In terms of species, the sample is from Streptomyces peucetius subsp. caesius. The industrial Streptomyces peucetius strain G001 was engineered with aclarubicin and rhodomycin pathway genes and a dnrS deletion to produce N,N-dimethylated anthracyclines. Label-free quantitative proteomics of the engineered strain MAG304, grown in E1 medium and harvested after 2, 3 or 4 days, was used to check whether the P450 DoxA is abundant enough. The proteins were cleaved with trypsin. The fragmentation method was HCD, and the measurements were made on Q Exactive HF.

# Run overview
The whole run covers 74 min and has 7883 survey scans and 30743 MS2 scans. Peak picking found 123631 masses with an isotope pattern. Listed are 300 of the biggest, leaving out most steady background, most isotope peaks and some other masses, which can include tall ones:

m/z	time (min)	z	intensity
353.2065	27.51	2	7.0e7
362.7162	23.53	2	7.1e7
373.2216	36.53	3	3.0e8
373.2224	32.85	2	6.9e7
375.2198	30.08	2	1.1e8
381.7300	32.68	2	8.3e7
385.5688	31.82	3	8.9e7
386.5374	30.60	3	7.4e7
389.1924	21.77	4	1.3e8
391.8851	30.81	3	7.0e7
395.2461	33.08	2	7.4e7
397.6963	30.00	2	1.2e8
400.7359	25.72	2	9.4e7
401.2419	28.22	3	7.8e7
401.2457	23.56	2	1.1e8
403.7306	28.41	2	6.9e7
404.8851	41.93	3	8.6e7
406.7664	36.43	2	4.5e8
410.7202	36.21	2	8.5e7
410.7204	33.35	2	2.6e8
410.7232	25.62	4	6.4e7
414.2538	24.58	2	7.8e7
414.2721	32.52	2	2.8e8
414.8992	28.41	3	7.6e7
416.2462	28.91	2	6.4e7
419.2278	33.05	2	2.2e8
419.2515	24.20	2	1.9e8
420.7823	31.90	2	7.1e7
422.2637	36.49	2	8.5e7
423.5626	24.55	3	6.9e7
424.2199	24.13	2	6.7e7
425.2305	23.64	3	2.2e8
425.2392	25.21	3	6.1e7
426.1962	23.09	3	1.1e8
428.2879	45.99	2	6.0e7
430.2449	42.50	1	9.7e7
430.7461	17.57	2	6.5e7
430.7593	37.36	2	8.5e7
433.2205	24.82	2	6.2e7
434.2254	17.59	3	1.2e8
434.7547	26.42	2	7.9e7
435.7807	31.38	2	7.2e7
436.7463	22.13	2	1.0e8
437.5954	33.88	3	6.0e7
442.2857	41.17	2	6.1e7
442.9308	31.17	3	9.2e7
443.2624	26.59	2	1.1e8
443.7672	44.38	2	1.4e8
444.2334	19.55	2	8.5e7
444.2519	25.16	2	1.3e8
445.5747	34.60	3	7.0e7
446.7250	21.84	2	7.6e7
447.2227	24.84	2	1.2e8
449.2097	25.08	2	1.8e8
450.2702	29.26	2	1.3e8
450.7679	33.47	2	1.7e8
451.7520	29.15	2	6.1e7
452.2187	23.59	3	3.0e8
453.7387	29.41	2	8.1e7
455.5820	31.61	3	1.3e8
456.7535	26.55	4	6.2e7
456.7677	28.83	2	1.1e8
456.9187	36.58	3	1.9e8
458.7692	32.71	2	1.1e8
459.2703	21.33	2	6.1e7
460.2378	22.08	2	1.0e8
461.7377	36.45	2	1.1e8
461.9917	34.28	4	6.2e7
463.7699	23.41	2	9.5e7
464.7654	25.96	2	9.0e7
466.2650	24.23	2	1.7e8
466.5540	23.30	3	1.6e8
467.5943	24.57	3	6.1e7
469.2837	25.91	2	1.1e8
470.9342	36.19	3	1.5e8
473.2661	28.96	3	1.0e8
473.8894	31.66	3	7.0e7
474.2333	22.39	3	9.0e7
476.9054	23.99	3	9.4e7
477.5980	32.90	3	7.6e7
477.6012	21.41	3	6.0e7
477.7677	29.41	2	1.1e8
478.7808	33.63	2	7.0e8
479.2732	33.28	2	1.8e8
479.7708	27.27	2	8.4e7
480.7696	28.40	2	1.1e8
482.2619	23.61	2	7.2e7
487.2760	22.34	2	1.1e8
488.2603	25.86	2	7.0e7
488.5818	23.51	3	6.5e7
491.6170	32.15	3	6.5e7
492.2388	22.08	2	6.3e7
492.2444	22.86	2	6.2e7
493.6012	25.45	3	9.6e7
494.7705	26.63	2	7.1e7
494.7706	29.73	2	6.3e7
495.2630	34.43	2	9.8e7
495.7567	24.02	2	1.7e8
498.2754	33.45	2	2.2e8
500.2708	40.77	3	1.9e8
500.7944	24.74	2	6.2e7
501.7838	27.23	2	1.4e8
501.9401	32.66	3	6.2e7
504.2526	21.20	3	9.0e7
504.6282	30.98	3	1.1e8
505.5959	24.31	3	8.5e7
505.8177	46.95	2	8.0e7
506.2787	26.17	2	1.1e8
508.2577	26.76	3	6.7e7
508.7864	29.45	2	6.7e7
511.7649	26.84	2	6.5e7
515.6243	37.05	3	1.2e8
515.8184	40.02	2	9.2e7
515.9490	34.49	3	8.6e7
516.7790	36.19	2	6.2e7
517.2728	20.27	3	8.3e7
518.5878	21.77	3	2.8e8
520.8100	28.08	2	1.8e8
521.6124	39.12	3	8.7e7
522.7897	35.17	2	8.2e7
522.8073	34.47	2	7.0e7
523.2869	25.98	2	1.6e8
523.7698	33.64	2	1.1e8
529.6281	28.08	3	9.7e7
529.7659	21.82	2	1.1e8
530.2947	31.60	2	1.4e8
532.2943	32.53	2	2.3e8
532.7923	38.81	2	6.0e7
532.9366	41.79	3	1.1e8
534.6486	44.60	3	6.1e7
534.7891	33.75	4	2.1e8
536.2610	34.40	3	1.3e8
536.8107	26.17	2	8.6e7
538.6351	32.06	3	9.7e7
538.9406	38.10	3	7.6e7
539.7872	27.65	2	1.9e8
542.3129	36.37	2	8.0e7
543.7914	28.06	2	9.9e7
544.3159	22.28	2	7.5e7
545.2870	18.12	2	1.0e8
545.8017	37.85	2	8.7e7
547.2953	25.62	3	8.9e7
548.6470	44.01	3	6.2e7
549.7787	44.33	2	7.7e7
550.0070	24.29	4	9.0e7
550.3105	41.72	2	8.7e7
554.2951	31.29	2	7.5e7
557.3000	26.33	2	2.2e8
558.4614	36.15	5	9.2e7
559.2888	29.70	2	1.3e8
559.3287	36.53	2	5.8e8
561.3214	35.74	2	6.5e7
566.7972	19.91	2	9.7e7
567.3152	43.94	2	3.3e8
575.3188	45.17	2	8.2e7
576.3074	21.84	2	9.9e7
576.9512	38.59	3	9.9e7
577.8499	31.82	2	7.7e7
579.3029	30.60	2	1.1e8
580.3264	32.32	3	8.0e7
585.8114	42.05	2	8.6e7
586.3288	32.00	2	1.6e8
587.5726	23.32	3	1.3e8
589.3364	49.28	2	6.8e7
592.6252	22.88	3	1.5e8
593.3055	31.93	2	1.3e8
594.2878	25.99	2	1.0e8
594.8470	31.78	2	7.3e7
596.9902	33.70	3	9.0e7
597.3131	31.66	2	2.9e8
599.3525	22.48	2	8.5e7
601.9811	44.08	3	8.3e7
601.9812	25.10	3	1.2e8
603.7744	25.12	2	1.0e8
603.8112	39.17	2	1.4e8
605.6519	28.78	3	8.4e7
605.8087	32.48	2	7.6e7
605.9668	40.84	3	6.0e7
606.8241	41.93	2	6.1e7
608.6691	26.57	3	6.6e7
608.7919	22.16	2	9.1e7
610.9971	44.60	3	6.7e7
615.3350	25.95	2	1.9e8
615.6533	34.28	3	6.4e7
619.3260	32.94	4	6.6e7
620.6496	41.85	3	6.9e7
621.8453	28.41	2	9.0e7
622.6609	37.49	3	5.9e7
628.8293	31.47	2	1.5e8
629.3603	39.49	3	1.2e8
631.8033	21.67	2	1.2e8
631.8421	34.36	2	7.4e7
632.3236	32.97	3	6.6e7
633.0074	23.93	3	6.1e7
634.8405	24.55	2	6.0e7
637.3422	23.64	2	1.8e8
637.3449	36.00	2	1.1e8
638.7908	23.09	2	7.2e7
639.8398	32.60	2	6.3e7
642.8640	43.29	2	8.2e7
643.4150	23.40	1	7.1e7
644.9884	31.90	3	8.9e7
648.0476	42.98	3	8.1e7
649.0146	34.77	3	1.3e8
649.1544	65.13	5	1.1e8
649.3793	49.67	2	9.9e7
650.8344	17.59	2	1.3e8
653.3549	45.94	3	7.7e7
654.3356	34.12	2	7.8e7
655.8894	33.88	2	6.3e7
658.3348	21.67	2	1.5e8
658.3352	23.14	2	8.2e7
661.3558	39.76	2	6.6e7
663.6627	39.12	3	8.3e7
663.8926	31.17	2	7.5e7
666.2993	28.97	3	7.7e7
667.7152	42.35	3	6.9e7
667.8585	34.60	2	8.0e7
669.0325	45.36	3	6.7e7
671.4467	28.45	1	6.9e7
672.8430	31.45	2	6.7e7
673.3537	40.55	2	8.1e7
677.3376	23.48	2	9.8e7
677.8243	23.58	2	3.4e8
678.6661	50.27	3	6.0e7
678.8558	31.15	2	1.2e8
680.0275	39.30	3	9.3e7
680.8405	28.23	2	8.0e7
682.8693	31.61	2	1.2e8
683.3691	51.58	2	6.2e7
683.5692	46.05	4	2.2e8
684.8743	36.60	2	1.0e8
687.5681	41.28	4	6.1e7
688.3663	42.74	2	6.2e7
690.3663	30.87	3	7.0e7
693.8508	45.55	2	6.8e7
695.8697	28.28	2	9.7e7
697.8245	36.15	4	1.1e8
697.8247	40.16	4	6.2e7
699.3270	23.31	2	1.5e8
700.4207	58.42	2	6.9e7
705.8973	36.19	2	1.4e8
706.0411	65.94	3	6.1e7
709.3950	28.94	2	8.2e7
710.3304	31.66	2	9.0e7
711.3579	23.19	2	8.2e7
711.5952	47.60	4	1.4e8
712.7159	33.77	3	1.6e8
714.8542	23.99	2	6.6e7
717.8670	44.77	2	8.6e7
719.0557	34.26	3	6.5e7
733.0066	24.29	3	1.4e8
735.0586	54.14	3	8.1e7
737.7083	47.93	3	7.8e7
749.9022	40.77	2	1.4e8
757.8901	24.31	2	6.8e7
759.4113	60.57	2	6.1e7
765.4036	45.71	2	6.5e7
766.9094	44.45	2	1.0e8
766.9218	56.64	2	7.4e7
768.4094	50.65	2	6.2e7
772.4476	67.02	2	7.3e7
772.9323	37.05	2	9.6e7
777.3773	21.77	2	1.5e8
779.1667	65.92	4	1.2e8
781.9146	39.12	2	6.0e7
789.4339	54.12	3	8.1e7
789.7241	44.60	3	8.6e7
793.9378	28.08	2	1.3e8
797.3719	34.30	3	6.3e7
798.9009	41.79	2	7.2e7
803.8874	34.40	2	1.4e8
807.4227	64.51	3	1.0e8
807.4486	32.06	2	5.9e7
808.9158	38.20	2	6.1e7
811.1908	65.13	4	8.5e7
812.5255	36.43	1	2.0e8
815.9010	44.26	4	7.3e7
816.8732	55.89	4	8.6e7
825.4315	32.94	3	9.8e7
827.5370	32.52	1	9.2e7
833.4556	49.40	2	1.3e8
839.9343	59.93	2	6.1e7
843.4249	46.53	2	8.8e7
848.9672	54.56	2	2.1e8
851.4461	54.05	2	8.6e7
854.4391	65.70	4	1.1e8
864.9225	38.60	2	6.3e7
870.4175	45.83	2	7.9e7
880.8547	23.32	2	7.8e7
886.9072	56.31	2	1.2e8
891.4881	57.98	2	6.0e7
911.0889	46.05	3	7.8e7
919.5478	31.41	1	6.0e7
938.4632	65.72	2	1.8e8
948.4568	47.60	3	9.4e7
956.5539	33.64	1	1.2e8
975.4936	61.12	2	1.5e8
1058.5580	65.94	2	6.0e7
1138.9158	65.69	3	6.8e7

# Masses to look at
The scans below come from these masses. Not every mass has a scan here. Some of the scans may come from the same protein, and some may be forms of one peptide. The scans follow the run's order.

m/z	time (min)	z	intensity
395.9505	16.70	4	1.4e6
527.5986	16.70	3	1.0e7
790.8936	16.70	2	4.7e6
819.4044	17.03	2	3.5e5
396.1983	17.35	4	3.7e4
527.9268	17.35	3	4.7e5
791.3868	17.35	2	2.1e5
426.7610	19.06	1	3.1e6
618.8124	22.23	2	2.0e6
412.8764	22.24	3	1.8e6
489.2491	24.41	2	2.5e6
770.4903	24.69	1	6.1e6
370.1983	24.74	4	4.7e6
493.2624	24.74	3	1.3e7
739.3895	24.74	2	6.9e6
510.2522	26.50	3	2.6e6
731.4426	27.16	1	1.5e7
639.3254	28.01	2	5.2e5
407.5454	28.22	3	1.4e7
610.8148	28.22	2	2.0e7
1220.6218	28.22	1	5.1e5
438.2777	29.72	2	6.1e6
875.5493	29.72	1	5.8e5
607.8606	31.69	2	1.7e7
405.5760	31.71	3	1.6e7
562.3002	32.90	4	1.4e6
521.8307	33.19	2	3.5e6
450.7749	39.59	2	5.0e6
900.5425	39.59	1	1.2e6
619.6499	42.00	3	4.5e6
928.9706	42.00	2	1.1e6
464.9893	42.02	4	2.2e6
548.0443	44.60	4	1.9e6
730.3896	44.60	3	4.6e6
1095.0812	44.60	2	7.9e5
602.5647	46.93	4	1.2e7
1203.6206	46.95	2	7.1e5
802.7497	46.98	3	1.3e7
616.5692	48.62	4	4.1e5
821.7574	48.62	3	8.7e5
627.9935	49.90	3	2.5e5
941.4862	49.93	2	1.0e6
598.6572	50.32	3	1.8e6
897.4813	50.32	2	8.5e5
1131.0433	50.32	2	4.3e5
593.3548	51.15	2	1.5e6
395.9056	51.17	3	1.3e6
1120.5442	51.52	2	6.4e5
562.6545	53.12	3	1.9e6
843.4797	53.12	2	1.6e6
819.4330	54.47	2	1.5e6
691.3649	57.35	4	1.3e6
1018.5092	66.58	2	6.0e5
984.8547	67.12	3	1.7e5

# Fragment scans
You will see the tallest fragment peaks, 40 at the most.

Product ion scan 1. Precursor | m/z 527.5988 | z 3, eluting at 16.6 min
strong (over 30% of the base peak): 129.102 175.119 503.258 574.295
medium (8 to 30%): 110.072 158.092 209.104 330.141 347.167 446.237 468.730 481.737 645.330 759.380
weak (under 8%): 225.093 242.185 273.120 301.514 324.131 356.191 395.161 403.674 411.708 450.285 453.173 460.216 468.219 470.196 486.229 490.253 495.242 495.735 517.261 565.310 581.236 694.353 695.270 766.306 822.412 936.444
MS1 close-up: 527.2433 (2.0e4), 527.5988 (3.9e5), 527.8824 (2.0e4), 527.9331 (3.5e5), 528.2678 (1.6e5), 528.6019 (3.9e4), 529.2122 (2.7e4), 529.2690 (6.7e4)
Sequence: LKAHDEQNAAGVGDR, fairly high, 95%
Identified fragments: 110.072 -> imm. H, 158.092 -> y1-NH3, 175.119 -> y1, 209.104 -> int AH, 242.185 -> b2, 273.120 -> y2-NH3, 324.131 -> int AHD, 330.141 -> y3-NH3, 347.167 -> y3, 411.708 -> b7++, 446.237 -> y4, 450.285 -> b4, 453.173 -> int AHDE, 460.216 -> b8-NH3++, 468.730 -> b8++, 486.229 -> y5-NH3, 495.242 -> b9-H2O++, 495.735 -> b9-NH3++, 503.258 -> y5, 565.310 -> b5, 574.295 -> y6, 645.330 -> y7, 694.353 -> b6, 759.380 -> y8, 822.412 -> b7, 936.444 -> b8

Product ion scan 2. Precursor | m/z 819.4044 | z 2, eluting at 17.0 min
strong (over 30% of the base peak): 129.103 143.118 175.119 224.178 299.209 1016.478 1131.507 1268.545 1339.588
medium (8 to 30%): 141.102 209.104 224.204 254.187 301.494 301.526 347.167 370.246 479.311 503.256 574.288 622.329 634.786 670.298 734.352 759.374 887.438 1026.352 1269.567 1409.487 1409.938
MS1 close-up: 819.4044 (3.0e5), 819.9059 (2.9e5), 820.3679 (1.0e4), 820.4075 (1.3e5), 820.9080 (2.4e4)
Relative to scan 1, the neutral mass is about 57.02 Da heavier. The peaks in common include that scan's y1, y3, y5, y6 and y8. Moved by the same mass: scan 1's b2 to 299.209, b5 to 622.329.
Sequence: [+57.0215]-LKAHDEQNAAGVGDR, medium, 70%; or other, very low, 30%
Identified fragments: 143.118 -> a1, 175.119 -> y1, 209.104 -> int AH, 299.209 -> b2, 347.167 -> y3, 370.246 -> b3, 503.256 -> y5, 574.288 -> y6, 622.329 -> b5, 634.786 -> y12++, 670.298 -> y13++, 734.352 -> y14++, 759.374 -> y8, 887.438 -> y9, 1016.478 -> y10, 1131.507 -> y11, 1268.545 -> y12, 1339.588 -> y13

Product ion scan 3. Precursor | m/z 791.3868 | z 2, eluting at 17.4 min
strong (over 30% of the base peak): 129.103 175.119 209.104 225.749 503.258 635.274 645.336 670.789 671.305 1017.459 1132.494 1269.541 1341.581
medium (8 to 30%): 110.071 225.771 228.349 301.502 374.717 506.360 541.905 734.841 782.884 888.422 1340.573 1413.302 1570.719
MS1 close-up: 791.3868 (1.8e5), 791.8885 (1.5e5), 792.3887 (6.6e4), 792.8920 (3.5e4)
Relative to scan 1, the neutral mass is about 0.98 Da heavier. The peaks in common include scan 1's y1, y5 and y7.
Sequence: LKAHDEQN[+0.9840]AAGVGDR, fairly high, 95%
Identified fragments: 110.071 -> imm. H, 175.119 -> y1, 209.104 -> int AH, 503.258 -> y5, 635.274 -> y12++, 645.336 -> y7, 670.789 -> y13++, 734.841 -> y14++, 782.884 -> precursor-NH3++, 888.422 -> y9, 1017.459 -> y10, 1132.494 -> y11, 1269.541 -> y12, 1340.573 -> y13, 1341.581 -> y13 isotope

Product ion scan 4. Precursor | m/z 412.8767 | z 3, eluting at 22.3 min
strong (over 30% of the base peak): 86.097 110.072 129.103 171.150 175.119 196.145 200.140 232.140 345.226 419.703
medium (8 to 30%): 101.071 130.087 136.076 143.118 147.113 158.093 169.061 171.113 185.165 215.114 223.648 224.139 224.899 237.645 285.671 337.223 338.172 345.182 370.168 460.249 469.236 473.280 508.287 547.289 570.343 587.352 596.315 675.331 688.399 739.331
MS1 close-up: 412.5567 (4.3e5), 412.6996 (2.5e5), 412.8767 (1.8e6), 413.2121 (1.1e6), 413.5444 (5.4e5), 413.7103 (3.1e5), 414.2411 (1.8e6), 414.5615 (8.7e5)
Sequence: EGLVVSDKM[+15.9949]DK, fairly high, 90%
Identified fragments: 86.097 -> imm. L/I, 129.103 -> y1-H2O, 130.087 -> y1-NH3, 147.113 -> y1, 169.061 -> b2-H2O, 338.172 -> y6-CH4SO++, 370.168 -> y6++, 419.703 -> y7++, 469.236 -> y8++, 675.331 -> y6-CH4SO, 739.331 -> y6

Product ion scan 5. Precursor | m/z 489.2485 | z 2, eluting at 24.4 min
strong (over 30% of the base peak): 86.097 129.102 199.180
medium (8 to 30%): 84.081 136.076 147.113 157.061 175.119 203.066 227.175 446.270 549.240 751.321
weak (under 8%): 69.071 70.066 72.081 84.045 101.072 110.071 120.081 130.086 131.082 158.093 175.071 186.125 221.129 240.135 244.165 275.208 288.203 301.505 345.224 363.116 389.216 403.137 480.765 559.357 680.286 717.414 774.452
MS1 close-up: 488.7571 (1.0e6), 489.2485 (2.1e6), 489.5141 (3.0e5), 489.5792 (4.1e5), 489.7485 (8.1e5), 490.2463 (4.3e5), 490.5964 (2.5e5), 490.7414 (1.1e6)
Sequence: IIAMC[+57.0215]NQK, high, 99%
Identified fragments: 84.045 -> imm. Q-NH3, 84.081 -> imm. K-NH3, 86.097 -> imm. L/I, 101.072 -> imm. Q, 129.102 -> y1-H2O, 130.086 -> y1-NH3, 147.113 -> y1, 199.180 -> a2, 227.175 -> b2, 363.116 -> int AMC[+57.0215], 389.216 -> y3, 403.137 -> int C[+57.0215]NQ, 549.240 -> y4, 680.286 -> y5, 751.321 -> y6
Probably co-isolated: SDGGTLTAVR (2+, m/z 488.76): 175.119 -> y1, 203.066 -> b2, 345.224 -> y3, 446.270 -> y4, 559.357 -> y5, 774.452 -> y8

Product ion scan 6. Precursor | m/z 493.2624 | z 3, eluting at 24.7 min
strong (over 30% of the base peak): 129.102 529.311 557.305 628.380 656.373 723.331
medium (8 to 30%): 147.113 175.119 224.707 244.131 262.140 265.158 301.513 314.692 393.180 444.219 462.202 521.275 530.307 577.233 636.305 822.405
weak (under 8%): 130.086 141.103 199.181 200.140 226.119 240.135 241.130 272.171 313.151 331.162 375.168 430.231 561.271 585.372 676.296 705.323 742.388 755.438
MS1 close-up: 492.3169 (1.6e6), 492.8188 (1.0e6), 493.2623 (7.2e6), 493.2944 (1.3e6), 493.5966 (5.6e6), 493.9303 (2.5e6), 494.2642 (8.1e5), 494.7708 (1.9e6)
Sequence: TREGLVVSDKMDK, high, 99%
Identified fragments: 129.102 -> y1-H2O, 130.086 -> y1-NH3, 147.113 -> y1, 241.130 -> b2-NH3, 244.131 -> y2-H2O, 262.140 -> y2, 313.151 -> int SDK-H2O, 331.162 -> int SDK, 375.168 -> y3-H2O, 393.180 -> y3, 430.231 -> int VSDK, 444.219 -> b4, 462.202 -> int SDKM, 521.275 -> y4, 529.311 -> a5, 557.305 -> b5, 628.380 -> a6, 636.305 -> y5, 656.373 -> b6, 705.323 -> y6-H2O, 723.331 -> y6, 755.438 -> b7, 822.405 -> y7

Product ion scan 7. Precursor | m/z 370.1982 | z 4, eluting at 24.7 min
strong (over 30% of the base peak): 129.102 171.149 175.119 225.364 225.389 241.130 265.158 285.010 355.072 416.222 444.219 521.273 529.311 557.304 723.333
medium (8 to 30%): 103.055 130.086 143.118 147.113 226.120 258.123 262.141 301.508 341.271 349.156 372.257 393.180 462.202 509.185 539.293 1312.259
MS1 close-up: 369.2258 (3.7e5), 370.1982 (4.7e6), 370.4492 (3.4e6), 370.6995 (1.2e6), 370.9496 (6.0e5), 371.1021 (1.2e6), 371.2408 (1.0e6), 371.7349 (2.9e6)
Same neutral mass as scan 6, at another charge and at about the same time. The peaks in common include that scan's b4, b5, y1, y2, y3, y4 and y6.
Sequence: TREGLVVSDKMDK, high, 99%
Identified fragments: 129.102 -> y1-H2O, 130.086 -> y1-NH3, 147.113 -> y1, 241.130 -> b2-NH3, 262.141 -> y2, 393.180 -> y3, 416.222 -> a4, 444.219 -> b4, 462.202 -> int SDKM, 521.273 -> y4, 529.311 -> a5, 539.293 -> b5-H2O, 557.304 -> b5, 723.333 -> y6

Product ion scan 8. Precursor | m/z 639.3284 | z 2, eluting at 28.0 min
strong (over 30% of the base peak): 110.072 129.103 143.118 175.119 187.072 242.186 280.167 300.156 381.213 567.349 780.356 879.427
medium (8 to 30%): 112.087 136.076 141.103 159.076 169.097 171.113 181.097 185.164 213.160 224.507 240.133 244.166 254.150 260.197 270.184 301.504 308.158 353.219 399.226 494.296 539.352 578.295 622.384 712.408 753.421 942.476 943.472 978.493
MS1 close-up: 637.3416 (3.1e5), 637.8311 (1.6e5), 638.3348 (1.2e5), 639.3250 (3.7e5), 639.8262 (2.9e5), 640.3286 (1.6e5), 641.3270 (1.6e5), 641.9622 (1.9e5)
Sequence: EGLVVSDK[+57.0215]MDK, low, 40%; or EGLVVSDKM[+57.0215]DK, very low, 25%; or EGLVVSDKMD[+57.0215]K, very low, 10%; or other, very low, 25%
Identified fragments for the leading candidate: 129.103 -> y1-H2O, 159.076 -> a2, 187.072 -> b2, 270.184 -> int GLV, 300.156 -> b3, 381.213 -> b4-H2O, 399.226 -> b4, 578.295 -> y4, 780.356 -> y6, 879.427 -> y7, 978.493 -> y8

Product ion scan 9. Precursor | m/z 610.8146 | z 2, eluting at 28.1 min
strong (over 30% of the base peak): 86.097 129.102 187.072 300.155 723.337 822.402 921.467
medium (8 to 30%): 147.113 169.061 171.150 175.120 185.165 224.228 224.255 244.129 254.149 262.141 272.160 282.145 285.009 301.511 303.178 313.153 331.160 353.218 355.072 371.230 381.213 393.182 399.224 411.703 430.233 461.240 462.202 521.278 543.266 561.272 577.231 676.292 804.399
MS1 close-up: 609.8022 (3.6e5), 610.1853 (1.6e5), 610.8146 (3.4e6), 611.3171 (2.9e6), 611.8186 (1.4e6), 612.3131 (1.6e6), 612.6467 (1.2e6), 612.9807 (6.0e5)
Against scan 4, the neutral mass is about 15.99 Da lighter. The peaks in common include that scan's y1. Moved by the same mass, divided by the ion's charge: scan 4's y6 to 723.337, y7++ to 411.703, y8++ to 461.240.
Sequence: EGLVVSDKMDK, high, 99%
Identified fragments: 86.097 -> imm. L/I, 129.102 -> y1-H2O, 147.113 -> y1, 169.061 -> b2-H2O, 187.072 -> b2, 244.129 -> y2-H2O, 262.141 -> y2, 272.160 -> a3, 282.145 -> b3-H2O, 300.155 -> b3, 313.153 -> int SDK-H2O, 331.160 -> int SDK, 371.230 -> a4, 381.213 -> b4-H2O, 393.182 -> y3, 399.224 -> b4, 411.703 -> y7++, 430.233 -> int VSDK, 461.240 -> y8++, 462.202 -> int SDKM, 521.278 -> y4, 723.337 -> y6, 804.399 -> y7-H2O, 822.402 -> y7, 921.467 -> y8

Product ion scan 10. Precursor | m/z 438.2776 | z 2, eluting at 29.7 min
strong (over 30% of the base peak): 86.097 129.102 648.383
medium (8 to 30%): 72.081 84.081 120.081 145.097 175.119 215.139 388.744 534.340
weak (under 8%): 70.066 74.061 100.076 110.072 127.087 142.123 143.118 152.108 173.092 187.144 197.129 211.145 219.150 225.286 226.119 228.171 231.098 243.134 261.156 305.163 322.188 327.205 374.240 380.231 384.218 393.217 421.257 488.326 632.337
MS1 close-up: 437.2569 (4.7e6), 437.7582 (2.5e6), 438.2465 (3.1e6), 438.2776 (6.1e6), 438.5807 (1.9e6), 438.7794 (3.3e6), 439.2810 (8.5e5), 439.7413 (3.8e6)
Sequence: VKNLVFR, high, 99%
Identified fragments: 72.081 -> imm. V, 84.081 -> imm. K-NH3, 86.097 -> imm. L/I, 120.081 -> imm. F, 175.119 -> y1, 211.145 -> b2-NH3, 219.150 -> b4-H2O++, 228.171 -> b2, 305.163 -> y2-NH3, 322.188 -> y2, 327.205 -> int NLV, 380.231 -> y6-NH3++, 388.744 -> y6++, 421.257 -> y3, 534.340 -> y4, 648.383 -> y5

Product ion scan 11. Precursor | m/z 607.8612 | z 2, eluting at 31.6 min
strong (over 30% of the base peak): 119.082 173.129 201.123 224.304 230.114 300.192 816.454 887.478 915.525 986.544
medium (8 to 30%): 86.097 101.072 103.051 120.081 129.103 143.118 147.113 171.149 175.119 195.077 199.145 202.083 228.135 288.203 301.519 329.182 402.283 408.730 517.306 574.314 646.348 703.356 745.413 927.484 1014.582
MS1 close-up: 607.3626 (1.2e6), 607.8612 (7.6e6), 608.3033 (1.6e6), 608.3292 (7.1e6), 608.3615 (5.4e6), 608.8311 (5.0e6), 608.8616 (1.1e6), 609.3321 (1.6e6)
Sequence: TVVVAVEDRVK, high, 99%
Identified fragments: 129.103 -> y1-H2O, 147.113 -> y1, 171.149 -> int VV-CO, 173.129 -> a2, 199.145 -> int VV, 201.123 -> b2, 300.192 -> b3, 402.283 -> y3, 408.730 -> y7++, 517.306 -> y4, 646.348 -> y5, 745.413 -> y6, 816.454 -> y7, 915.525 -> y8, 1014.582 -> y9

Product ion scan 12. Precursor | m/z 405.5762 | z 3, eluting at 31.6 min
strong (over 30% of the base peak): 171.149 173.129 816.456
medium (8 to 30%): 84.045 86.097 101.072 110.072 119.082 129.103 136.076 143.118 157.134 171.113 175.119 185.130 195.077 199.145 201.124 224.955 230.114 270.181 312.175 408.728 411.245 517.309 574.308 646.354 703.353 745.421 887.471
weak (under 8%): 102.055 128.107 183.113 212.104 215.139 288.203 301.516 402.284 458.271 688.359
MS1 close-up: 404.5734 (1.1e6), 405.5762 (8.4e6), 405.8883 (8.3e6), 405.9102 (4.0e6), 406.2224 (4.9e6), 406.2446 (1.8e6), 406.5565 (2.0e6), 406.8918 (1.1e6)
Same neutral mass as scan 11, in a different charge state and at about the same time. Shared peaks include scan 11's b2, y3, y4, y5, y6, y7 and y7++.
Sequence: TVVVAVEDRVK, high, 99%
Identified fragments: 84.045 -> imm. E-H2O, 102.055 -> imm. E, 129.103 -> y1-H2O, 173.129 -> a2, 183.113 -> b2-H2O, 201.124 -> b2, 270.181 -> int VVA, 402.284 -> y3, 408.728 -> y7++, 458.271 -> y8++, 517.309 -> y4, 646.354 -> y5, 745.421 -> y6, 816.456 -> y7
Probably co-isolated: TQVALEYVHR (3+, m/z 405.89): 175.119 -> y1, 230.114 -> b2, 411.245 -> y3, 574.308 -> y4, 703.353 -> y5, 887.471 -> y7

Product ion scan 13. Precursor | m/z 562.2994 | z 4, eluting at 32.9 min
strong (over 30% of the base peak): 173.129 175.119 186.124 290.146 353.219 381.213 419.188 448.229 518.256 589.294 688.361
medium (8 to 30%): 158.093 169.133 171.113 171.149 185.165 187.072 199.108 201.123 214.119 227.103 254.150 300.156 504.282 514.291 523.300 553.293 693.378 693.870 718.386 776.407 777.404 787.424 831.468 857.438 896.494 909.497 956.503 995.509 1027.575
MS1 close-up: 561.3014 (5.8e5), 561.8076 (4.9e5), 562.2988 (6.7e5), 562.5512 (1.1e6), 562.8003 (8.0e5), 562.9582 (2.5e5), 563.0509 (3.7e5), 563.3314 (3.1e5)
Sequence: EGLVVSDK[+57.0215]MDKTVVVAVEDR, very low, 15%; or EGLVVSDKMDK[+57.0215]TVVVAVEDR, very low, 15%; or other, medium, 70%
Identified fragments for the leading candidate: 158.093 -> y1-NH3, 171.113 -> int GL, 173.129 -> int TV-CO, 175.119 -> y1, 187.072 -> b2, 201.123 -> int TV, 290.146 -> y2, 300.156 -> b3, 381.213 -> b4-H2O, 419.188 -> y3, 518.256 -> y4, 553.293 -> b15+++, 589.294 -> y5, 688.361 -> y6, 787.424 -> y7

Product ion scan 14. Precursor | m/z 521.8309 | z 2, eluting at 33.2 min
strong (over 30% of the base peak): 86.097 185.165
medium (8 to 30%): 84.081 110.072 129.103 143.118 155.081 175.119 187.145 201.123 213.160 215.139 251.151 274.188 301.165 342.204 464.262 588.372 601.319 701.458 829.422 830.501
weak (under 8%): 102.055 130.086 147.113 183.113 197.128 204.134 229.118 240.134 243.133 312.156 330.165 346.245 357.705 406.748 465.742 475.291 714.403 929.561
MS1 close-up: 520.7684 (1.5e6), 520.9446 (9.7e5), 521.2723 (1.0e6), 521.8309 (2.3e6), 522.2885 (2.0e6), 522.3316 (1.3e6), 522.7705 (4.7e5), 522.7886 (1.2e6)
Sequence: IVEILEKAK, high, 99%
Identified fragments: 84.081 -> imm. K-NH3, 86.097 -> imm. L/I, 102.055 -> imm. E, 129.103 -> y1-H2O, 130.086 -> y1-NH3, 147.113 -> y1, 185.165 -> a2, 201.123 -> y2-NH3, 213.160 -> b2, 229.118 -> int VE, 243.133 -> int EI, 342.204 -> b3, 346.245 -> y3, 406.748 -> y7-H2O++, 475.291 -> y4, 588.372 -> y5, 701.458 -> y6, 830.501 -> y7, 929.561 -> y8
Probably co-isolated: LTDLHAFAR (2+, m/z 522.29): 175.119 -> y1, 215.139 -> b2, 330.165 -> b3, 464.262 -> y4, 601.319 -> y5, 714.403 -> y6

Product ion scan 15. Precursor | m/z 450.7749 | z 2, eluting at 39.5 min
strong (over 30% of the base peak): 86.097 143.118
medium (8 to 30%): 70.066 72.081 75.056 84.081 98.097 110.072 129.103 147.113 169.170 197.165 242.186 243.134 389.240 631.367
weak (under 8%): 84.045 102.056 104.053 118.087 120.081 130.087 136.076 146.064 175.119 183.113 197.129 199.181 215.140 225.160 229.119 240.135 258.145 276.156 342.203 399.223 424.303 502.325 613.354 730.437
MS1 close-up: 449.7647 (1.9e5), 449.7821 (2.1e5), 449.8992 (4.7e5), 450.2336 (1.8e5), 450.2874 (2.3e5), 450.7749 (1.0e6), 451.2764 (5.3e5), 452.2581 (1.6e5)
Sequence: [+57.0215]-IVEILEK, fairly high, 90%
Identified fragments: 72.081 -> imm. V, 84.045 -> imm. E-H2O, 84.081 -> imm. K-NH3, 86.097 -> imm. L/I, 102.056 -> imm. E, 129.103 -> y1-H2O, 130.087 -> y1-NH3, 143.118 -> a1, 147.113 -> y1, 215.140 -> int EI-CO, 229.119 -> int VE, 242.186 -> a2, 243.134 -> int EI, 258.145 -> y2-H2O, 276.156 -> y2, 342.203 -> int VEI, 389.240 -> y3, 399.223 -> b3, 502.325 -> y4, 613.354 -> y5-H2O, 631.367 -> y5, 730.437 -> y6

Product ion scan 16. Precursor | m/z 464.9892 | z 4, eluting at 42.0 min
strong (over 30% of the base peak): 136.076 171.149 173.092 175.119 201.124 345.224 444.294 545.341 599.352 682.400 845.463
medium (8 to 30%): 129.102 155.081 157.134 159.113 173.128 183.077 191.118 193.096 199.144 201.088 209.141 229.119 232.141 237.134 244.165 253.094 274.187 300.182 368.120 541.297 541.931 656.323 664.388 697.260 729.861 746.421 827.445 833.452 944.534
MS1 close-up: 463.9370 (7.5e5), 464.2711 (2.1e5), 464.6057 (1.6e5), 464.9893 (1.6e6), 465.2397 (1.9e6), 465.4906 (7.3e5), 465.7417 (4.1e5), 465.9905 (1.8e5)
Sequence: VVEAFDDHVYHTVIGR, high, 99%
Identified fragments: 136.076 -> imm. Y, 171.149 -> a2, 173.092 -> int EA-CO, 173.128 -> int TV-CO, 175.119 -> y1, 183.077 -> int EA-H2O, 199.144 -> b2, 201.088 -> int EA, 201.124 -> int TV, 209.141 -> int HV-CO, 229.119 -> int VE, 232.141 -> y2, 237.134 -> int HV, 253.094 -> int DH, 345.224 -> y3, 368.120 -> int DDH, 444.294 -> y4, 541.297 -> y9++, 545.341 -> y5, 656.323 -> y11++, 664.388 -> y6-H2O, 682.400 -> y6, 729.861 -> y12++, 827.445 -> y7-H2O, 845.463 -> y7, 944.534 -> y8

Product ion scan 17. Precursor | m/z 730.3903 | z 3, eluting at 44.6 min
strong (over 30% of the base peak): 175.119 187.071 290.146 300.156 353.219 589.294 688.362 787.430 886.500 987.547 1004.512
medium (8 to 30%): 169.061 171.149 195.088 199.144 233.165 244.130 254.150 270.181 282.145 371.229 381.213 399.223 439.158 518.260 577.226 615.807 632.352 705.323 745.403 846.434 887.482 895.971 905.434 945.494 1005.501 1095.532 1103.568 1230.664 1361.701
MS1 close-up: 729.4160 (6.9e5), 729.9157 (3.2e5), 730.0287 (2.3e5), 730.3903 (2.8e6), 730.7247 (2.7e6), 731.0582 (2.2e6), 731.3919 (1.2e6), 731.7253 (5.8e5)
Relative to scan 9, this peptide measures about 968.53 Da heavier. The peaks in common include scan 9's b2, b3 and b4. Moved by the same mass, divided by the ion's charge: scan 9's y2 to 1230.664 (y11 here), y3 to 1361.701 (y12 here), y7++ to 895.971 (y16++ here).
Sequence: EGLVVSDKMDKTVVVAVEDR, high, 99%
Identified fragments: 169.061 -> b2-H2O, 171.149 -> int VV-CO, 175.119 -> y1, 187.071 -> b2, 199.144 -> int VV, 244.130 -> int DK, 270.181 -> int GLV, 282.145 -> b3-H2O, 290.146 -> y2, 300.156 -> b3, 371.229 -> a4, 381.213 -> b4-H2O, 399.223 -> b4, 518.260 -> y4, 589.294 -> y5, 688.362 -> y6, 745.403 -> y13++, 787.430 -> y7, 846.434 -> y15++, 886.500 -> y8, 895.971 -> y16++, 987.547 -> y9, 1230.664 -> y11, 1361.701 -> y12

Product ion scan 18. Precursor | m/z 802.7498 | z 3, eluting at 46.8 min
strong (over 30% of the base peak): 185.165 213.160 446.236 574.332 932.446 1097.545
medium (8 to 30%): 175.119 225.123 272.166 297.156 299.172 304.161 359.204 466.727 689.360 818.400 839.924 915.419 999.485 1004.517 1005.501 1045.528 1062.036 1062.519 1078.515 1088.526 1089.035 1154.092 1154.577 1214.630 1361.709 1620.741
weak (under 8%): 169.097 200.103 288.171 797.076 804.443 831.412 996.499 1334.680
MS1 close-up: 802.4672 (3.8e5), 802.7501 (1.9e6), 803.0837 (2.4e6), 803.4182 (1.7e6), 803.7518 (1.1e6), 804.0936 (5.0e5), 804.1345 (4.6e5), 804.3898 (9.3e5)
Sequence: VLADTLDRATGTFLNEDKSPSR, high, 99%
Identified fragments: 175.119 -> y1, 185.165 -> a2, 213.160 -> b2, 359.204 -> y3, 446.236 -> y4, 466.727 -> y8++, 574.332 -> y5, 689.360 -> y6, 797.076 -> precursor-NH3+++, 818.400 -> y7, 831.412 -> y15-NH3++, 839.924 -> y15++, 915.419 -> y8-NH3, 932.446 -> y8, 1004.517 -> y18++, 1045.528 -> y9, 1062.036 -> y19++, 1088.526 -> y20-H2O++, 1089.035 -> y20-NH3++, 1097.545 -> y20++, 1154.092 -> y21++, 1214.630 -> b12, 1361.709 -> b13

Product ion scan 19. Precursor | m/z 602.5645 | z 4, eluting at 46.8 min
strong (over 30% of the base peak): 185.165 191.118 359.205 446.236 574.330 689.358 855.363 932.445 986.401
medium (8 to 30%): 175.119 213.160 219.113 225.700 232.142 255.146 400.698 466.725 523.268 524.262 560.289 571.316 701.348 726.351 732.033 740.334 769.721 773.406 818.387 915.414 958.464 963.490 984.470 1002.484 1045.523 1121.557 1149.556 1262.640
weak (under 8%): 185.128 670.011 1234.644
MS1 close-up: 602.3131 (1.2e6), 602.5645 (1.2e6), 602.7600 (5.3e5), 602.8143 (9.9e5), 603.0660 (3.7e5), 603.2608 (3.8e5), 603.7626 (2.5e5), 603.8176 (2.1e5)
Sequence: VLADTLDRATGTFLNEDKSPSR via the M+1 peak, high, 99%
Identified fragments: 175.119 -> y1, 185.128 -> int LA, 185.165 -> a2, 213.160 -> b2, 359.205 -> y3, 400.698 -> y7-H2O++, 446.236 -> y4, 466.725 -> y8++, 523.268 -> y9++, 560.289 -> y15+++, 574.330 -> y5, 670.011 -> y18+++, 689.358 -> y6, 732.033 -> y20+++, 769.721 -> y21+++, 915.414 -> y8-NH3, 932.445 -> y8, 1045.523 -> y9

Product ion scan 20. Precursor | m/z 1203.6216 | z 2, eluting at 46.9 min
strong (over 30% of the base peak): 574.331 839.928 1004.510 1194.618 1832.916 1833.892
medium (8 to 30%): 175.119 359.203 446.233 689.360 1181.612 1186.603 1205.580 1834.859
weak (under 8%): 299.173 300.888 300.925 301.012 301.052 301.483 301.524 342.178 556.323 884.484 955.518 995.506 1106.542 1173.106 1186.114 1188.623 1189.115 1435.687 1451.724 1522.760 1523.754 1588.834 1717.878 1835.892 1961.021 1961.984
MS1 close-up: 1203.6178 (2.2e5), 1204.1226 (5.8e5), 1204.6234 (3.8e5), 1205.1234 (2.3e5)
Same neutral mass as scan 18, at another charge and at about the same time. Recurring here: scan 18's y1, y3, y4, y5, y6, y15++ and y18++.
Sequence: VLADTLDRATGTFLNEDKSPSR, fairly high, 90%
Identified fragments: 175.119 -> y1, 342.178 -> y3-NH3, 359.203 -> y3, 446.233 -> y4, 556.323 -> y5-H2O, 574.331 -> y5, 689.360 -> y6, 839.928 -> y15++, 884.484 -> b8, 955.518 -> b9, 995.506 -> y18-H2O++, 1004.510 -> y18++, 1194.618 -> precursor-H2O++, 1451.724 -> y13, 1522.760 -> y14, 1523.754 -> y14 isotope, 1588.834 -> b15, 1717.878 -> b16, 1832.916 -> b17, 1961.021 -> b18

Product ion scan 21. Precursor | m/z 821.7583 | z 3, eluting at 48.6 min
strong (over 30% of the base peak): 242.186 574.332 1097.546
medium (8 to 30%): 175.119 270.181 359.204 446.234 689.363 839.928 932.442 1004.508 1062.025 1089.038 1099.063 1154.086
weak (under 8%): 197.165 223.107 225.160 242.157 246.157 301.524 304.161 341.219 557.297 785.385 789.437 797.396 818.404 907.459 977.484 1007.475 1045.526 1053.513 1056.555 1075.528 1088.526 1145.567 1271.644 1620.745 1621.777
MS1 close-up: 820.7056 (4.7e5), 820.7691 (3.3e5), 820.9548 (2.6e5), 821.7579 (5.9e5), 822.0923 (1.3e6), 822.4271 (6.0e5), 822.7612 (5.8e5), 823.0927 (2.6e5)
Compared with scan 20, the neutral mass is about 57.02 Da heavier. The peaks in common include that scan's y1, y3, y4, y5, y6, y15++ and y18++.
Sequence: [+57.0215]-VLADTLDRATGTFLNEDKSPSR, fairly high, 85%; or other, very low, 15%
Identified fragments: 175.119 -> y1, 242.186 -> a2, 270.181 -> b2, 341.219 -> b3, 359.204 -> y3, 446.234 -> y4, 557.297 -> b5, 574.332 -> y5, 689.363 -> y6, 818.404 -> y7, 839.928 -> y15++, 932.442 -> y8, 1004.508 -> y18++, 1045.526 -> y9, 1053.513 -> y19-NH3++, 1062.025 -> y19++, 1088.526 -> y20-H2O++, 1089.038 -> y20-NH3++, 1097.546 -> y20++, 1145.567 -> y21-NH3++, 1154.086 -> y21++, 1271.644 -> b12

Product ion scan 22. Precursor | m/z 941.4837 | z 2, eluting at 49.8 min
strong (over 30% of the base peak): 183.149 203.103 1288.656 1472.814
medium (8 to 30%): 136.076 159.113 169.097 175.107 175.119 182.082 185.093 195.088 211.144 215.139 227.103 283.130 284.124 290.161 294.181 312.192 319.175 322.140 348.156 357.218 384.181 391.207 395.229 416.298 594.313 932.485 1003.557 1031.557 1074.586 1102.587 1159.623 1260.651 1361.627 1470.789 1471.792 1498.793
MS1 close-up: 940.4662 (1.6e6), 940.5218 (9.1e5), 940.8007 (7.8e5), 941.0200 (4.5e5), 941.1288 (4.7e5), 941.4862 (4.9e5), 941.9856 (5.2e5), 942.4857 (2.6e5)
Sequence: TVRFPETTVAGEPITTY, high, 99%
Identified fragments: 136.076 -> imm. Y, 182.082 -> y1, 283.130 -> y2, 284.124 -> int GEP, 294.181 -> int PIT-H2O, 312.192 -> int PIT, 384.181 -> y3, 594.313 -> y5, 932.485 -> b8, 1003.557 -> a9, 1031.557 -> b9, 1102.587 -> b10, 1159.623 -> b11, 1288.656 -> b12, 1470.789 -> a14, 1471.792 -> a14 isotope, 1498.793 -> b14

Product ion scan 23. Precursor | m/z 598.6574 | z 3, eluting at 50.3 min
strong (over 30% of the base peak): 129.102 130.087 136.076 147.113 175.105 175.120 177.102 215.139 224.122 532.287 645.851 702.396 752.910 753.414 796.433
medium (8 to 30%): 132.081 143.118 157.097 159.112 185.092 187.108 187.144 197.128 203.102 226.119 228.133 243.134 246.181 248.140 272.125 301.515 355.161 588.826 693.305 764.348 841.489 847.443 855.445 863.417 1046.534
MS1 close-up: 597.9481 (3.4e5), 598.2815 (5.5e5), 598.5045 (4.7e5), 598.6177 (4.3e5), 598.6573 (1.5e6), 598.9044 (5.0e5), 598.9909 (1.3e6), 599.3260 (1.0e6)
Sequence: TTSTINLGAALAEYGRR, fairly high, 90%
Identified fragments: 136.076 -> imm. Y, 175.105 -> a2, 175.120 -> y1, 185.092 -> b2-H2O, 187.144 -> int TI-CO, 197.128 -> int TI-H2O, 203.102 -> b2, 215.139 -> int TI, 228.133 -> int IN, 272.125 -> b3-H2O, 532.287 -> y10++, 588.826 -> y11++, 645.851 -> y12++, 702.396 -> y13++, 752.910 -> y14++, 753.414 -> y14++ isotope, 796.433 -> y15++, 847.443 -> y7-NH3, 1046.534 -> y10-NH3

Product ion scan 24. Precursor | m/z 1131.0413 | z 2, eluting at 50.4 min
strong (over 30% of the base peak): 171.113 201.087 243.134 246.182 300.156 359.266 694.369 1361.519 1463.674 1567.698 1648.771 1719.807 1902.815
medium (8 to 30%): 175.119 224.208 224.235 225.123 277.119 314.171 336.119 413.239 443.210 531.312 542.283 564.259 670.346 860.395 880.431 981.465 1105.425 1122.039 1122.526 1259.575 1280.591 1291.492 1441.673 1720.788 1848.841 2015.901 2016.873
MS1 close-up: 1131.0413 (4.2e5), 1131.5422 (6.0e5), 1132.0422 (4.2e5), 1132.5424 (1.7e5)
Sequence: no confident match

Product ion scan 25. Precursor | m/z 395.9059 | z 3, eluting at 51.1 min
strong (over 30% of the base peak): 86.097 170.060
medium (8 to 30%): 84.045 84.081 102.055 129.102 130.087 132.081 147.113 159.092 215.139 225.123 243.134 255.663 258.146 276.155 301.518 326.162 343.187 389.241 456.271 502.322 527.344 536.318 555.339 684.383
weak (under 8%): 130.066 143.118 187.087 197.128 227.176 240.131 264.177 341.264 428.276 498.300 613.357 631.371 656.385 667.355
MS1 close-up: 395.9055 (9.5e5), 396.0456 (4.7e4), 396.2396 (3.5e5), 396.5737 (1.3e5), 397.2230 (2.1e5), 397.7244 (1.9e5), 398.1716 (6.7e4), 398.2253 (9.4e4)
Relative to scan 15, this peptide measures about 285.16 Da heavier. The peaks in common include scan 15's y1, y2, y3, y4 and y5. Moved by the same mass: scan 15's b3 to 684.383 (b5 here).
Sequence: WRIVEILEK, high, 99%
Identified fragments: 84.045 -> imm. E-H2O, 84.081 -> imm. K-NH3, 86.097 -> imm. L/I, 102.055 -> imm. E, 129.102 -> y1-H2O, 130.066 -> y2-NH3++, 130.087 -> y1-NH3, 147.113 -> y1, 159.092 -> imm. W, 215.139 -> int EI-CO, 225.123 -> int EI-H2O, 227.176 -> int IL, 243.134 -> int EI, 258.146 -> y2-H2O, 276.155 -> y2, 326.162 -> b2-NH3, 343.187 -> b2, 389.241 -> y3, 428.276 -> a3, 456.271 -> b3, 498.300 -> int RIVE, 502.322 -> y4, 527.344 -> a4, 555.339 -> b4, 613.357 -> y5-H2O, 631.371 -> y5, 656.385 -> a5, 667.355 -> b5-NH3, 684.383 -> b5

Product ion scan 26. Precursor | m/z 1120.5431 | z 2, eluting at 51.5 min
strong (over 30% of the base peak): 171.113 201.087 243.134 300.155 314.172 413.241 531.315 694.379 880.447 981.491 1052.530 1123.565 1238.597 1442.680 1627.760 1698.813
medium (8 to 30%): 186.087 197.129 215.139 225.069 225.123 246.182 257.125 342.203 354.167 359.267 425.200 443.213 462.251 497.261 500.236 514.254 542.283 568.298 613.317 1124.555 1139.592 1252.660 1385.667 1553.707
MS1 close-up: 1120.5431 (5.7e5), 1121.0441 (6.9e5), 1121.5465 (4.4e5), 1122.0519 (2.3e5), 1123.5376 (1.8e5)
Sequence: VAELEAGQGFN[+0.9840]AATGEYGDLVK, high, 98%
Identified fragments: 171.113 -> b2, 186.087 -> int GQ, 201.087 -> int AE, 215.139 -> int EL-CO, 225.123 -> int EL-H2O, 243.134 -> int EL, 246.182 -> y2, 257.125 -> int AGQ, 300.155 -> b3, 314.172 -> int AEL, 359.267 -> y3, 413.241 -> b4, 443.213 -> int AELE, 531.315 -> y5, 542.283 -> b5, 613.317 -> b6, 694.379 -> y6, 880.447 -> y8, 981.491 -> y9, 1052.530 -> y10, 1123.565 -> y11, 1238.597 -> y12, 1385.667 -> y13, 1442.680 -> y14, 1553.707 -> y15-NH3, 1627.760 -> y16, 1698.813 -> y17

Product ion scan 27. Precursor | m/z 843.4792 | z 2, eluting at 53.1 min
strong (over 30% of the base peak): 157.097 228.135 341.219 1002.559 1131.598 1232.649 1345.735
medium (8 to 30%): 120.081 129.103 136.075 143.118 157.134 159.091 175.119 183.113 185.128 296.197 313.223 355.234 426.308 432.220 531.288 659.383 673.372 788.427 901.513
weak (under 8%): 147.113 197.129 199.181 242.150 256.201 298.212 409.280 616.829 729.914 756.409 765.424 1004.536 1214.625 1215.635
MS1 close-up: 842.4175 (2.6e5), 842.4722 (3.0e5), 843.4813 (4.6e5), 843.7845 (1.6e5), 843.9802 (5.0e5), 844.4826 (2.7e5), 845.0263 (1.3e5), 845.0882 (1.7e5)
Sequence: GVALLTETIEKVQER, high, 99%
Identified fragments: 129.103 -> a2, 157.097 -> b2, 157.134 -> int AL-CO, 175.119 -> y1, 185.128 -> int AL, 228.135 -> b3, 298.212 -> int ALL, 313.223 -> a4, 341.219 -> b4, 432.220 -> y3, 531.288 -> y4, 616.829 -> y10++, 659.383 -> y5, 673.372 -> y11++, 729.914 -> y12++, 765.424 -> y13++, 788.427 -> y6, 901.513 -> y7, 1002.559 -> y8, 1131.598 -> y9, 1232.649 -> y10, 1345.735 -> y11

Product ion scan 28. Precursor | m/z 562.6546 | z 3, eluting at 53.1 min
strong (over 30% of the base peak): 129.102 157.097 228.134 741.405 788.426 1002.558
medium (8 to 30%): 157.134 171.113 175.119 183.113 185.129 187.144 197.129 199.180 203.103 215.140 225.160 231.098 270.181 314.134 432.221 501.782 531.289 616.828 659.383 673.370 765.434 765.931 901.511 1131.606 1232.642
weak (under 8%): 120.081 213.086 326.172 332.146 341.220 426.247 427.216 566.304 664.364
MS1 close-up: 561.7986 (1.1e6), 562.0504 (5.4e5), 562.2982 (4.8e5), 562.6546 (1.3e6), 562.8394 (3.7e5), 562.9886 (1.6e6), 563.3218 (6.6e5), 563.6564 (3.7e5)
Same neutral mass as scan 27, at another charge and at about the same time. Shared peaks include scan 27's y6, y7, y8, y9, y10, y10++, y11++ and y13++.
Sequence: GVALLTETIEKVQER, high, 99%
Identified fragments: 129.102 -> a2, 157.097 -> b2, 157.134 -> int AL-CO, 171.113 -> int VA, 175.119 -> y1, 185.129 -> int AL, 187.144 -> int LT-CO, 197.129 -> int LT-H2O, 203.103 -> int TE-CO, 213.086 -> int TE-H2O, 215.140 -> int LT, 228.134 -> b3, 231.098 -> int TE, 314.134 -> int TET-H2O, 332.146 -> int TET, 341.220 -> b4, 432.221 -> y3, 501.782 -> y8++, 531.289 -> y4, 566.304 -> y9++, 616.828 -> y10++, 659.383 -> y5, 664.364 -> y11-H2O++, 673.370 -> y11++, 765.434 -> y13++, 765.931 -> y13++ isotope, 788.426 -> y6, 901.511 -> y7, 1002.558 -> y8, 1131.606 -> y9, 1232.642 -> y10

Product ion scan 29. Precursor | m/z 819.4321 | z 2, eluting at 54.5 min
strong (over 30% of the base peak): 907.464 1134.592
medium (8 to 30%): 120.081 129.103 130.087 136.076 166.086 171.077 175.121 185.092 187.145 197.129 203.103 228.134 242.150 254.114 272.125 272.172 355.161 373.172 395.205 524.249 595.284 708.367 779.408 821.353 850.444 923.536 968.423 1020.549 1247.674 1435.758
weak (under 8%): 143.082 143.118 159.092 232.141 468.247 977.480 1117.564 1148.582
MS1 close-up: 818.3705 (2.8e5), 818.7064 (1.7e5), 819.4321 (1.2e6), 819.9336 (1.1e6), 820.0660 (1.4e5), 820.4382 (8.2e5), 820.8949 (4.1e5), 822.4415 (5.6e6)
Sequence: TTSTINLGAALAEYGR, high, 99%
Identified fragments: 136.076 -> imm. Y, 143.082 -> int AA, 175.121 -> y1, 185.092 -> b2-H2O, 203.103 -> b2, 228.134 -> int IN, 232.141 -> y2, 242.150 -> int LGA, 272.125 -> b3-H2O, 373.172 -> b4-H2O, 395.205 -> y3, 524.249 -> y4, 595.284 -> y5, 708.367 -> y6, 779.408 -> y7, 850.444 -> y8, 907.464 -> y9, 1020.549 -> y10, 1117.564 -> y11-NH3, 1134.592 -> y11, 1247.674 -> y12, 1435.758 -> y14

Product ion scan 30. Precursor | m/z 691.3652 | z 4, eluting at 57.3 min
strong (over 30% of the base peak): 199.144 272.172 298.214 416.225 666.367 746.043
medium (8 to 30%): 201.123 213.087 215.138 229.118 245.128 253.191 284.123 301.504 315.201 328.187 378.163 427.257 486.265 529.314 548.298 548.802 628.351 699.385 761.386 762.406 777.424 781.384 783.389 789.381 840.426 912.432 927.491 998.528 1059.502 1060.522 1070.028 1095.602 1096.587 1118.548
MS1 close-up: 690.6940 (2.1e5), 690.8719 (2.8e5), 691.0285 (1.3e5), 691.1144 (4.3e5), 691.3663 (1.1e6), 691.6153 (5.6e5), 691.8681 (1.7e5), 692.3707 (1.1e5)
Sequence: VVVVEPGPVRTPWGQTFMDHLPSGR via the M+1 peak, fairly high, 90%
Identified fragments: 199.144 -> b2, 201.123 -> int VE-CO, 229.118 -> int VE, 284.123 -> int EPG, 298.214 -> b3, 328.187 -> int VVE, 416.225 -> y4, 427.257 -> int VVVE, 529.314 -> y5, 666.367 -> y6, 746.043 -> y20+++, 781.384 -> y7, 912.432 -> y8, 1059.502 -> y9, 1070.028 -> y19++, 1118.548 -> y20++

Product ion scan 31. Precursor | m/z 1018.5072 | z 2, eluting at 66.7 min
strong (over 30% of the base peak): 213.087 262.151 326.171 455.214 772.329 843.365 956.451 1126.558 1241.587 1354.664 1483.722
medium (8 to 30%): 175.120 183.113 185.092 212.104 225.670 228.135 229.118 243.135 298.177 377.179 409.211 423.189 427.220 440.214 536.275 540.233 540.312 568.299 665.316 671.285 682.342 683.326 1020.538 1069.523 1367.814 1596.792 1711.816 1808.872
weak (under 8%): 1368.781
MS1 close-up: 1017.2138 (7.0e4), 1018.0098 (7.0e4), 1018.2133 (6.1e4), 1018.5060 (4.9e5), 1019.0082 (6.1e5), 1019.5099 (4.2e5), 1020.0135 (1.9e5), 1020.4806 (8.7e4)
Sequence: LNPDLELDGILATMYDSR, high, 99%
Identified fragments: 175.120 -> y1, 185.092 -> int PD-CO, 212.104 -> int NP, 213.087 -> int PD, 228.135 -> b2, 229.118 -> int DL, 243.135 -> int LE, 262.151 -> y2, 326.171 -> int PDL, 377.179 -> y3, 423.189 -> b4-NH3, 440.214 -> b4, 455.214 -> int PDLE, 536.275 -> b5-NH3, 568.299 -> int PDLEL, 665.316 -> b6-NH3, 671.285 -> y5, 682.342 -> b6, 683.326 -> int PDLELD, 772.329 -> y6, 843.365 -> y7, 956.451 -> y8, 1069.523 -> y9, 1126.558 -> y10, 1241.587 -> y11, 1354.664 -> y12, 1483.722 -> y13, 1596.792 -> y14, 1711.816 -> y15, 1808.872 -> y16

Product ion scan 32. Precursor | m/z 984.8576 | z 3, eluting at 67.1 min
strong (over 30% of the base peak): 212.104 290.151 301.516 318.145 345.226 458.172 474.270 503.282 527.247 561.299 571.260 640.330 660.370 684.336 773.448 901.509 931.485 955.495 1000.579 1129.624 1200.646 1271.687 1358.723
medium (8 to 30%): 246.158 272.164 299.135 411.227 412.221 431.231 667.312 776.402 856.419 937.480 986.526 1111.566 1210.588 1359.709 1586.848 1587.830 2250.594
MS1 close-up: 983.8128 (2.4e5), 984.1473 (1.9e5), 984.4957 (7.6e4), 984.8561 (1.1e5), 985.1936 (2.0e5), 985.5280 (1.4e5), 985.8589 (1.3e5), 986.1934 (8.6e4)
Sequence: TAVPNMDLLPSNIDLSAAEVQLVSEVAR, high, 99%
Identified fragments: 212.104 -> int PN, 246.158 -> y2, 272.164 -> b3, 299.135 -> int PSN, 345.226 -> y3, 412.221 -> int LPSN, 458.172 -> int PNMD, 474.270 -> y4, 527.247 -> int PSNID, 561.299 -> y5, 571.260 -> int PNMDL, 640.330 -> int PSNIDL, 660.370 -> y6, 684.336 -> int PNMDLL, 773.448 -> y7, 901.509 -> y8, 937.480 -> b9-H2O, 955.495 -> b9, 1000.579 -> y9, 1129.624 -> y10, 1200.646 -> y11, 1271.687 -> y12, 1358.723 -> y13, 1586.848 -> y15

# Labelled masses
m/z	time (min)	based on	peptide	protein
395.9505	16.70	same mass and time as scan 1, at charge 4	LKAHDEQNAAGVGDR	rpsQ
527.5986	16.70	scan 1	LKAHDEQNAAGVGDR	rpsQ
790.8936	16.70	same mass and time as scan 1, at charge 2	LKAHDEQNAAGVGDR	rpsQ
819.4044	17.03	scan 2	[+57.0215]-LKAHDEQNAAGVGDR (uncertain)	rpsQ, if the peptide is right
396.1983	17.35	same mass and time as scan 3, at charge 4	LKAHDEQN[+0.9840]AAGVGDR	rpsQ
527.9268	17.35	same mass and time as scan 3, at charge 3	LKAHDEQN[+0.9840]AAGVGDR	rpsQ
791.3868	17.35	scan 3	LKAHDEQN[+0.9840]AAGVGDR	rpsQ
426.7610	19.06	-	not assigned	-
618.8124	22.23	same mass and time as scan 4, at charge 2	EGLVVSDKM[+15.9949]DK	rpsQ
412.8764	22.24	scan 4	EGLVVSDKM[+15.9949]DK	rpsQ
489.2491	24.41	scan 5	IIAMC[+57.0215]NQK	ParA family protein (A0ABY6IHD8)
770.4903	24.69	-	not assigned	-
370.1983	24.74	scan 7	TREGLVVSDKMDK	rpsQ
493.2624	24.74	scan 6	TREGLVVSDKMDK	rpsQ
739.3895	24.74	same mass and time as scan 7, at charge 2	TREGLVVSDKMDK	rpsQ
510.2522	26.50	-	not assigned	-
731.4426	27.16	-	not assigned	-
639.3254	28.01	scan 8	EGLVVSDK[+57.0215]MDK (only a guess)	rpsQ, if the peptide is right
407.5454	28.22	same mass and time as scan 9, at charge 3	EGLVVSDKMDK	rpsQ
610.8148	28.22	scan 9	EGLVVSDKMDK	rpsQ
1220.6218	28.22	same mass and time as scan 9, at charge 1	EGLVVSDKMDK	rpsQ
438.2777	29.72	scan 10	VKNLVFR	-
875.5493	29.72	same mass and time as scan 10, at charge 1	VKNLVFR	-
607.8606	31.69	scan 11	TVVVAVEDRVK	rpsQ
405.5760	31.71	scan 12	TVVVAVEDRVK	rpsQ
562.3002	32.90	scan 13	EGLVVSDK[+57.0215]MDKTVVVAVEDR (only a guess)	rpsQ, if the peptide is right
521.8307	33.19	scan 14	IVEILEKAK	rpsQ
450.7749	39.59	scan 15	[+57.0215]-IVEILEK	rpsQ
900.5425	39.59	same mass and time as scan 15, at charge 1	[+57.0215]-IVEILEK	rpsQ
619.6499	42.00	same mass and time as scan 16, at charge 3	VVEAFDDHVYHTVIGR	ParA family protein (A0ABY6IHD8)
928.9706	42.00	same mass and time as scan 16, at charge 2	VVEAFDDHVYHTVIGR	ParA family protein (A0ABY6IHD8)
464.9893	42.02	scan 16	VVEAFDDHVYHTVIGR	ParA family protein (A0ABY6IHD8)
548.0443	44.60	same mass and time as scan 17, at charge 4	EGLVVSDKMDKTVVVAVEDR	rpsQ
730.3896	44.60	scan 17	EGLVVSDKMDKTVVVAVEDR	rpsQ
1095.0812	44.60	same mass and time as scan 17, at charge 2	EGLVVSDKMDKTVVVAVEDR	rpsQ
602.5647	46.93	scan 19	VLADTLDRATGTFLNEDKSPSR via the M+1 peak	-
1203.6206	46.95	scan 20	VLADTLDRATGTFLNEDKSPSR	-
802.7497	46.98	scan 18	VLADTLDRATGTFLNEDKSPSR	-
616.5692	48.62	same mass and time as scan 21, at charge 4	[+57.0215]-VLADTLDRATGTFLNEDKSPSR	-
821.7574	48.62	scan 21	[+57.0215]-VLADTLDRATGTFLNEDKSPSR	-
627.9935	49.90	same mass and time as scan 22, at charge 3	TVRFPETTVAGEPITTY	ParA family protein (A0ABY6IHD8)
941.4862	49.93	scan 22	TVRFPETTVAGEPITTY	ParA family protein (A0ABY6IHD8)
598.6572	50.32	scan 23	TTSTINLGAALAEYGRR	ParA family protein (A0ABY6IHD8)
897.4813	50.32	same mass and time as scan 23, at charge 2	TTSTINLGAALAEYGRR	ParA family protein (A0ABY6IHD8)
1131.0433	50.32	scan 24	not assigned	-
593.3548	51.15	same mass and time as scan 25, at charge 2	WRIVEILEK	rpsQ
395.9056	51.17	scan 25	WRIVEILEK	rpsQ
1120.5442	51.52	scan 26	VAELEAGQGFN[+0.9840]AATGEYGDLVK	-
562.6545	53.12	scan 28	GVALLTETIEKVQER	ParA family protein (A0ABY6IHD8)
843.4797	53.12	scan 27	GVALLTETIEKVQER	ParA family protein (A0ABY6IHD8)
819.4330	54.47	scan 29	TTSTINLGAALAEYGR	ParA family protein (A0ABY6IHD8)
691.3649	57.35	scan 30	VVVVEPGPVRTPWGQTFMDHLPSGR via the M+1 peak	-
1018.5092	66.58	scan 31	LNPDLELDGILATMYDSR	ParA family protein (A0ABY6IHD8)
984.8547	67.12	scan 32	TAVPNMDLLPSNIDLSAAEVQLVSEVAR	ParA family protein (A0ABY6IHD8)

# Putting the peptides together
- Scans 1, 3, 4, 6, 7, 9, 11, 12, 14, 15, 17 and 25: 8 peptides of Small ribosomal subunit protein uS17 (rpsQ, A0ABY6ID45). These scans cover residues 18-41, 55-69 and 84-94 of its 94 residues. Scans 2, 8 and 13 may belong here too.
- Scans 5, 16, 22, 23, 27, 28, 29, 31 and 32: 8 peptides of ParA family protein (OGH68_07655, A0ABY6IHD8). These scans cover residues 129-136, 142-158, 203-230, 283-315 and 326-358 of its 382 residues.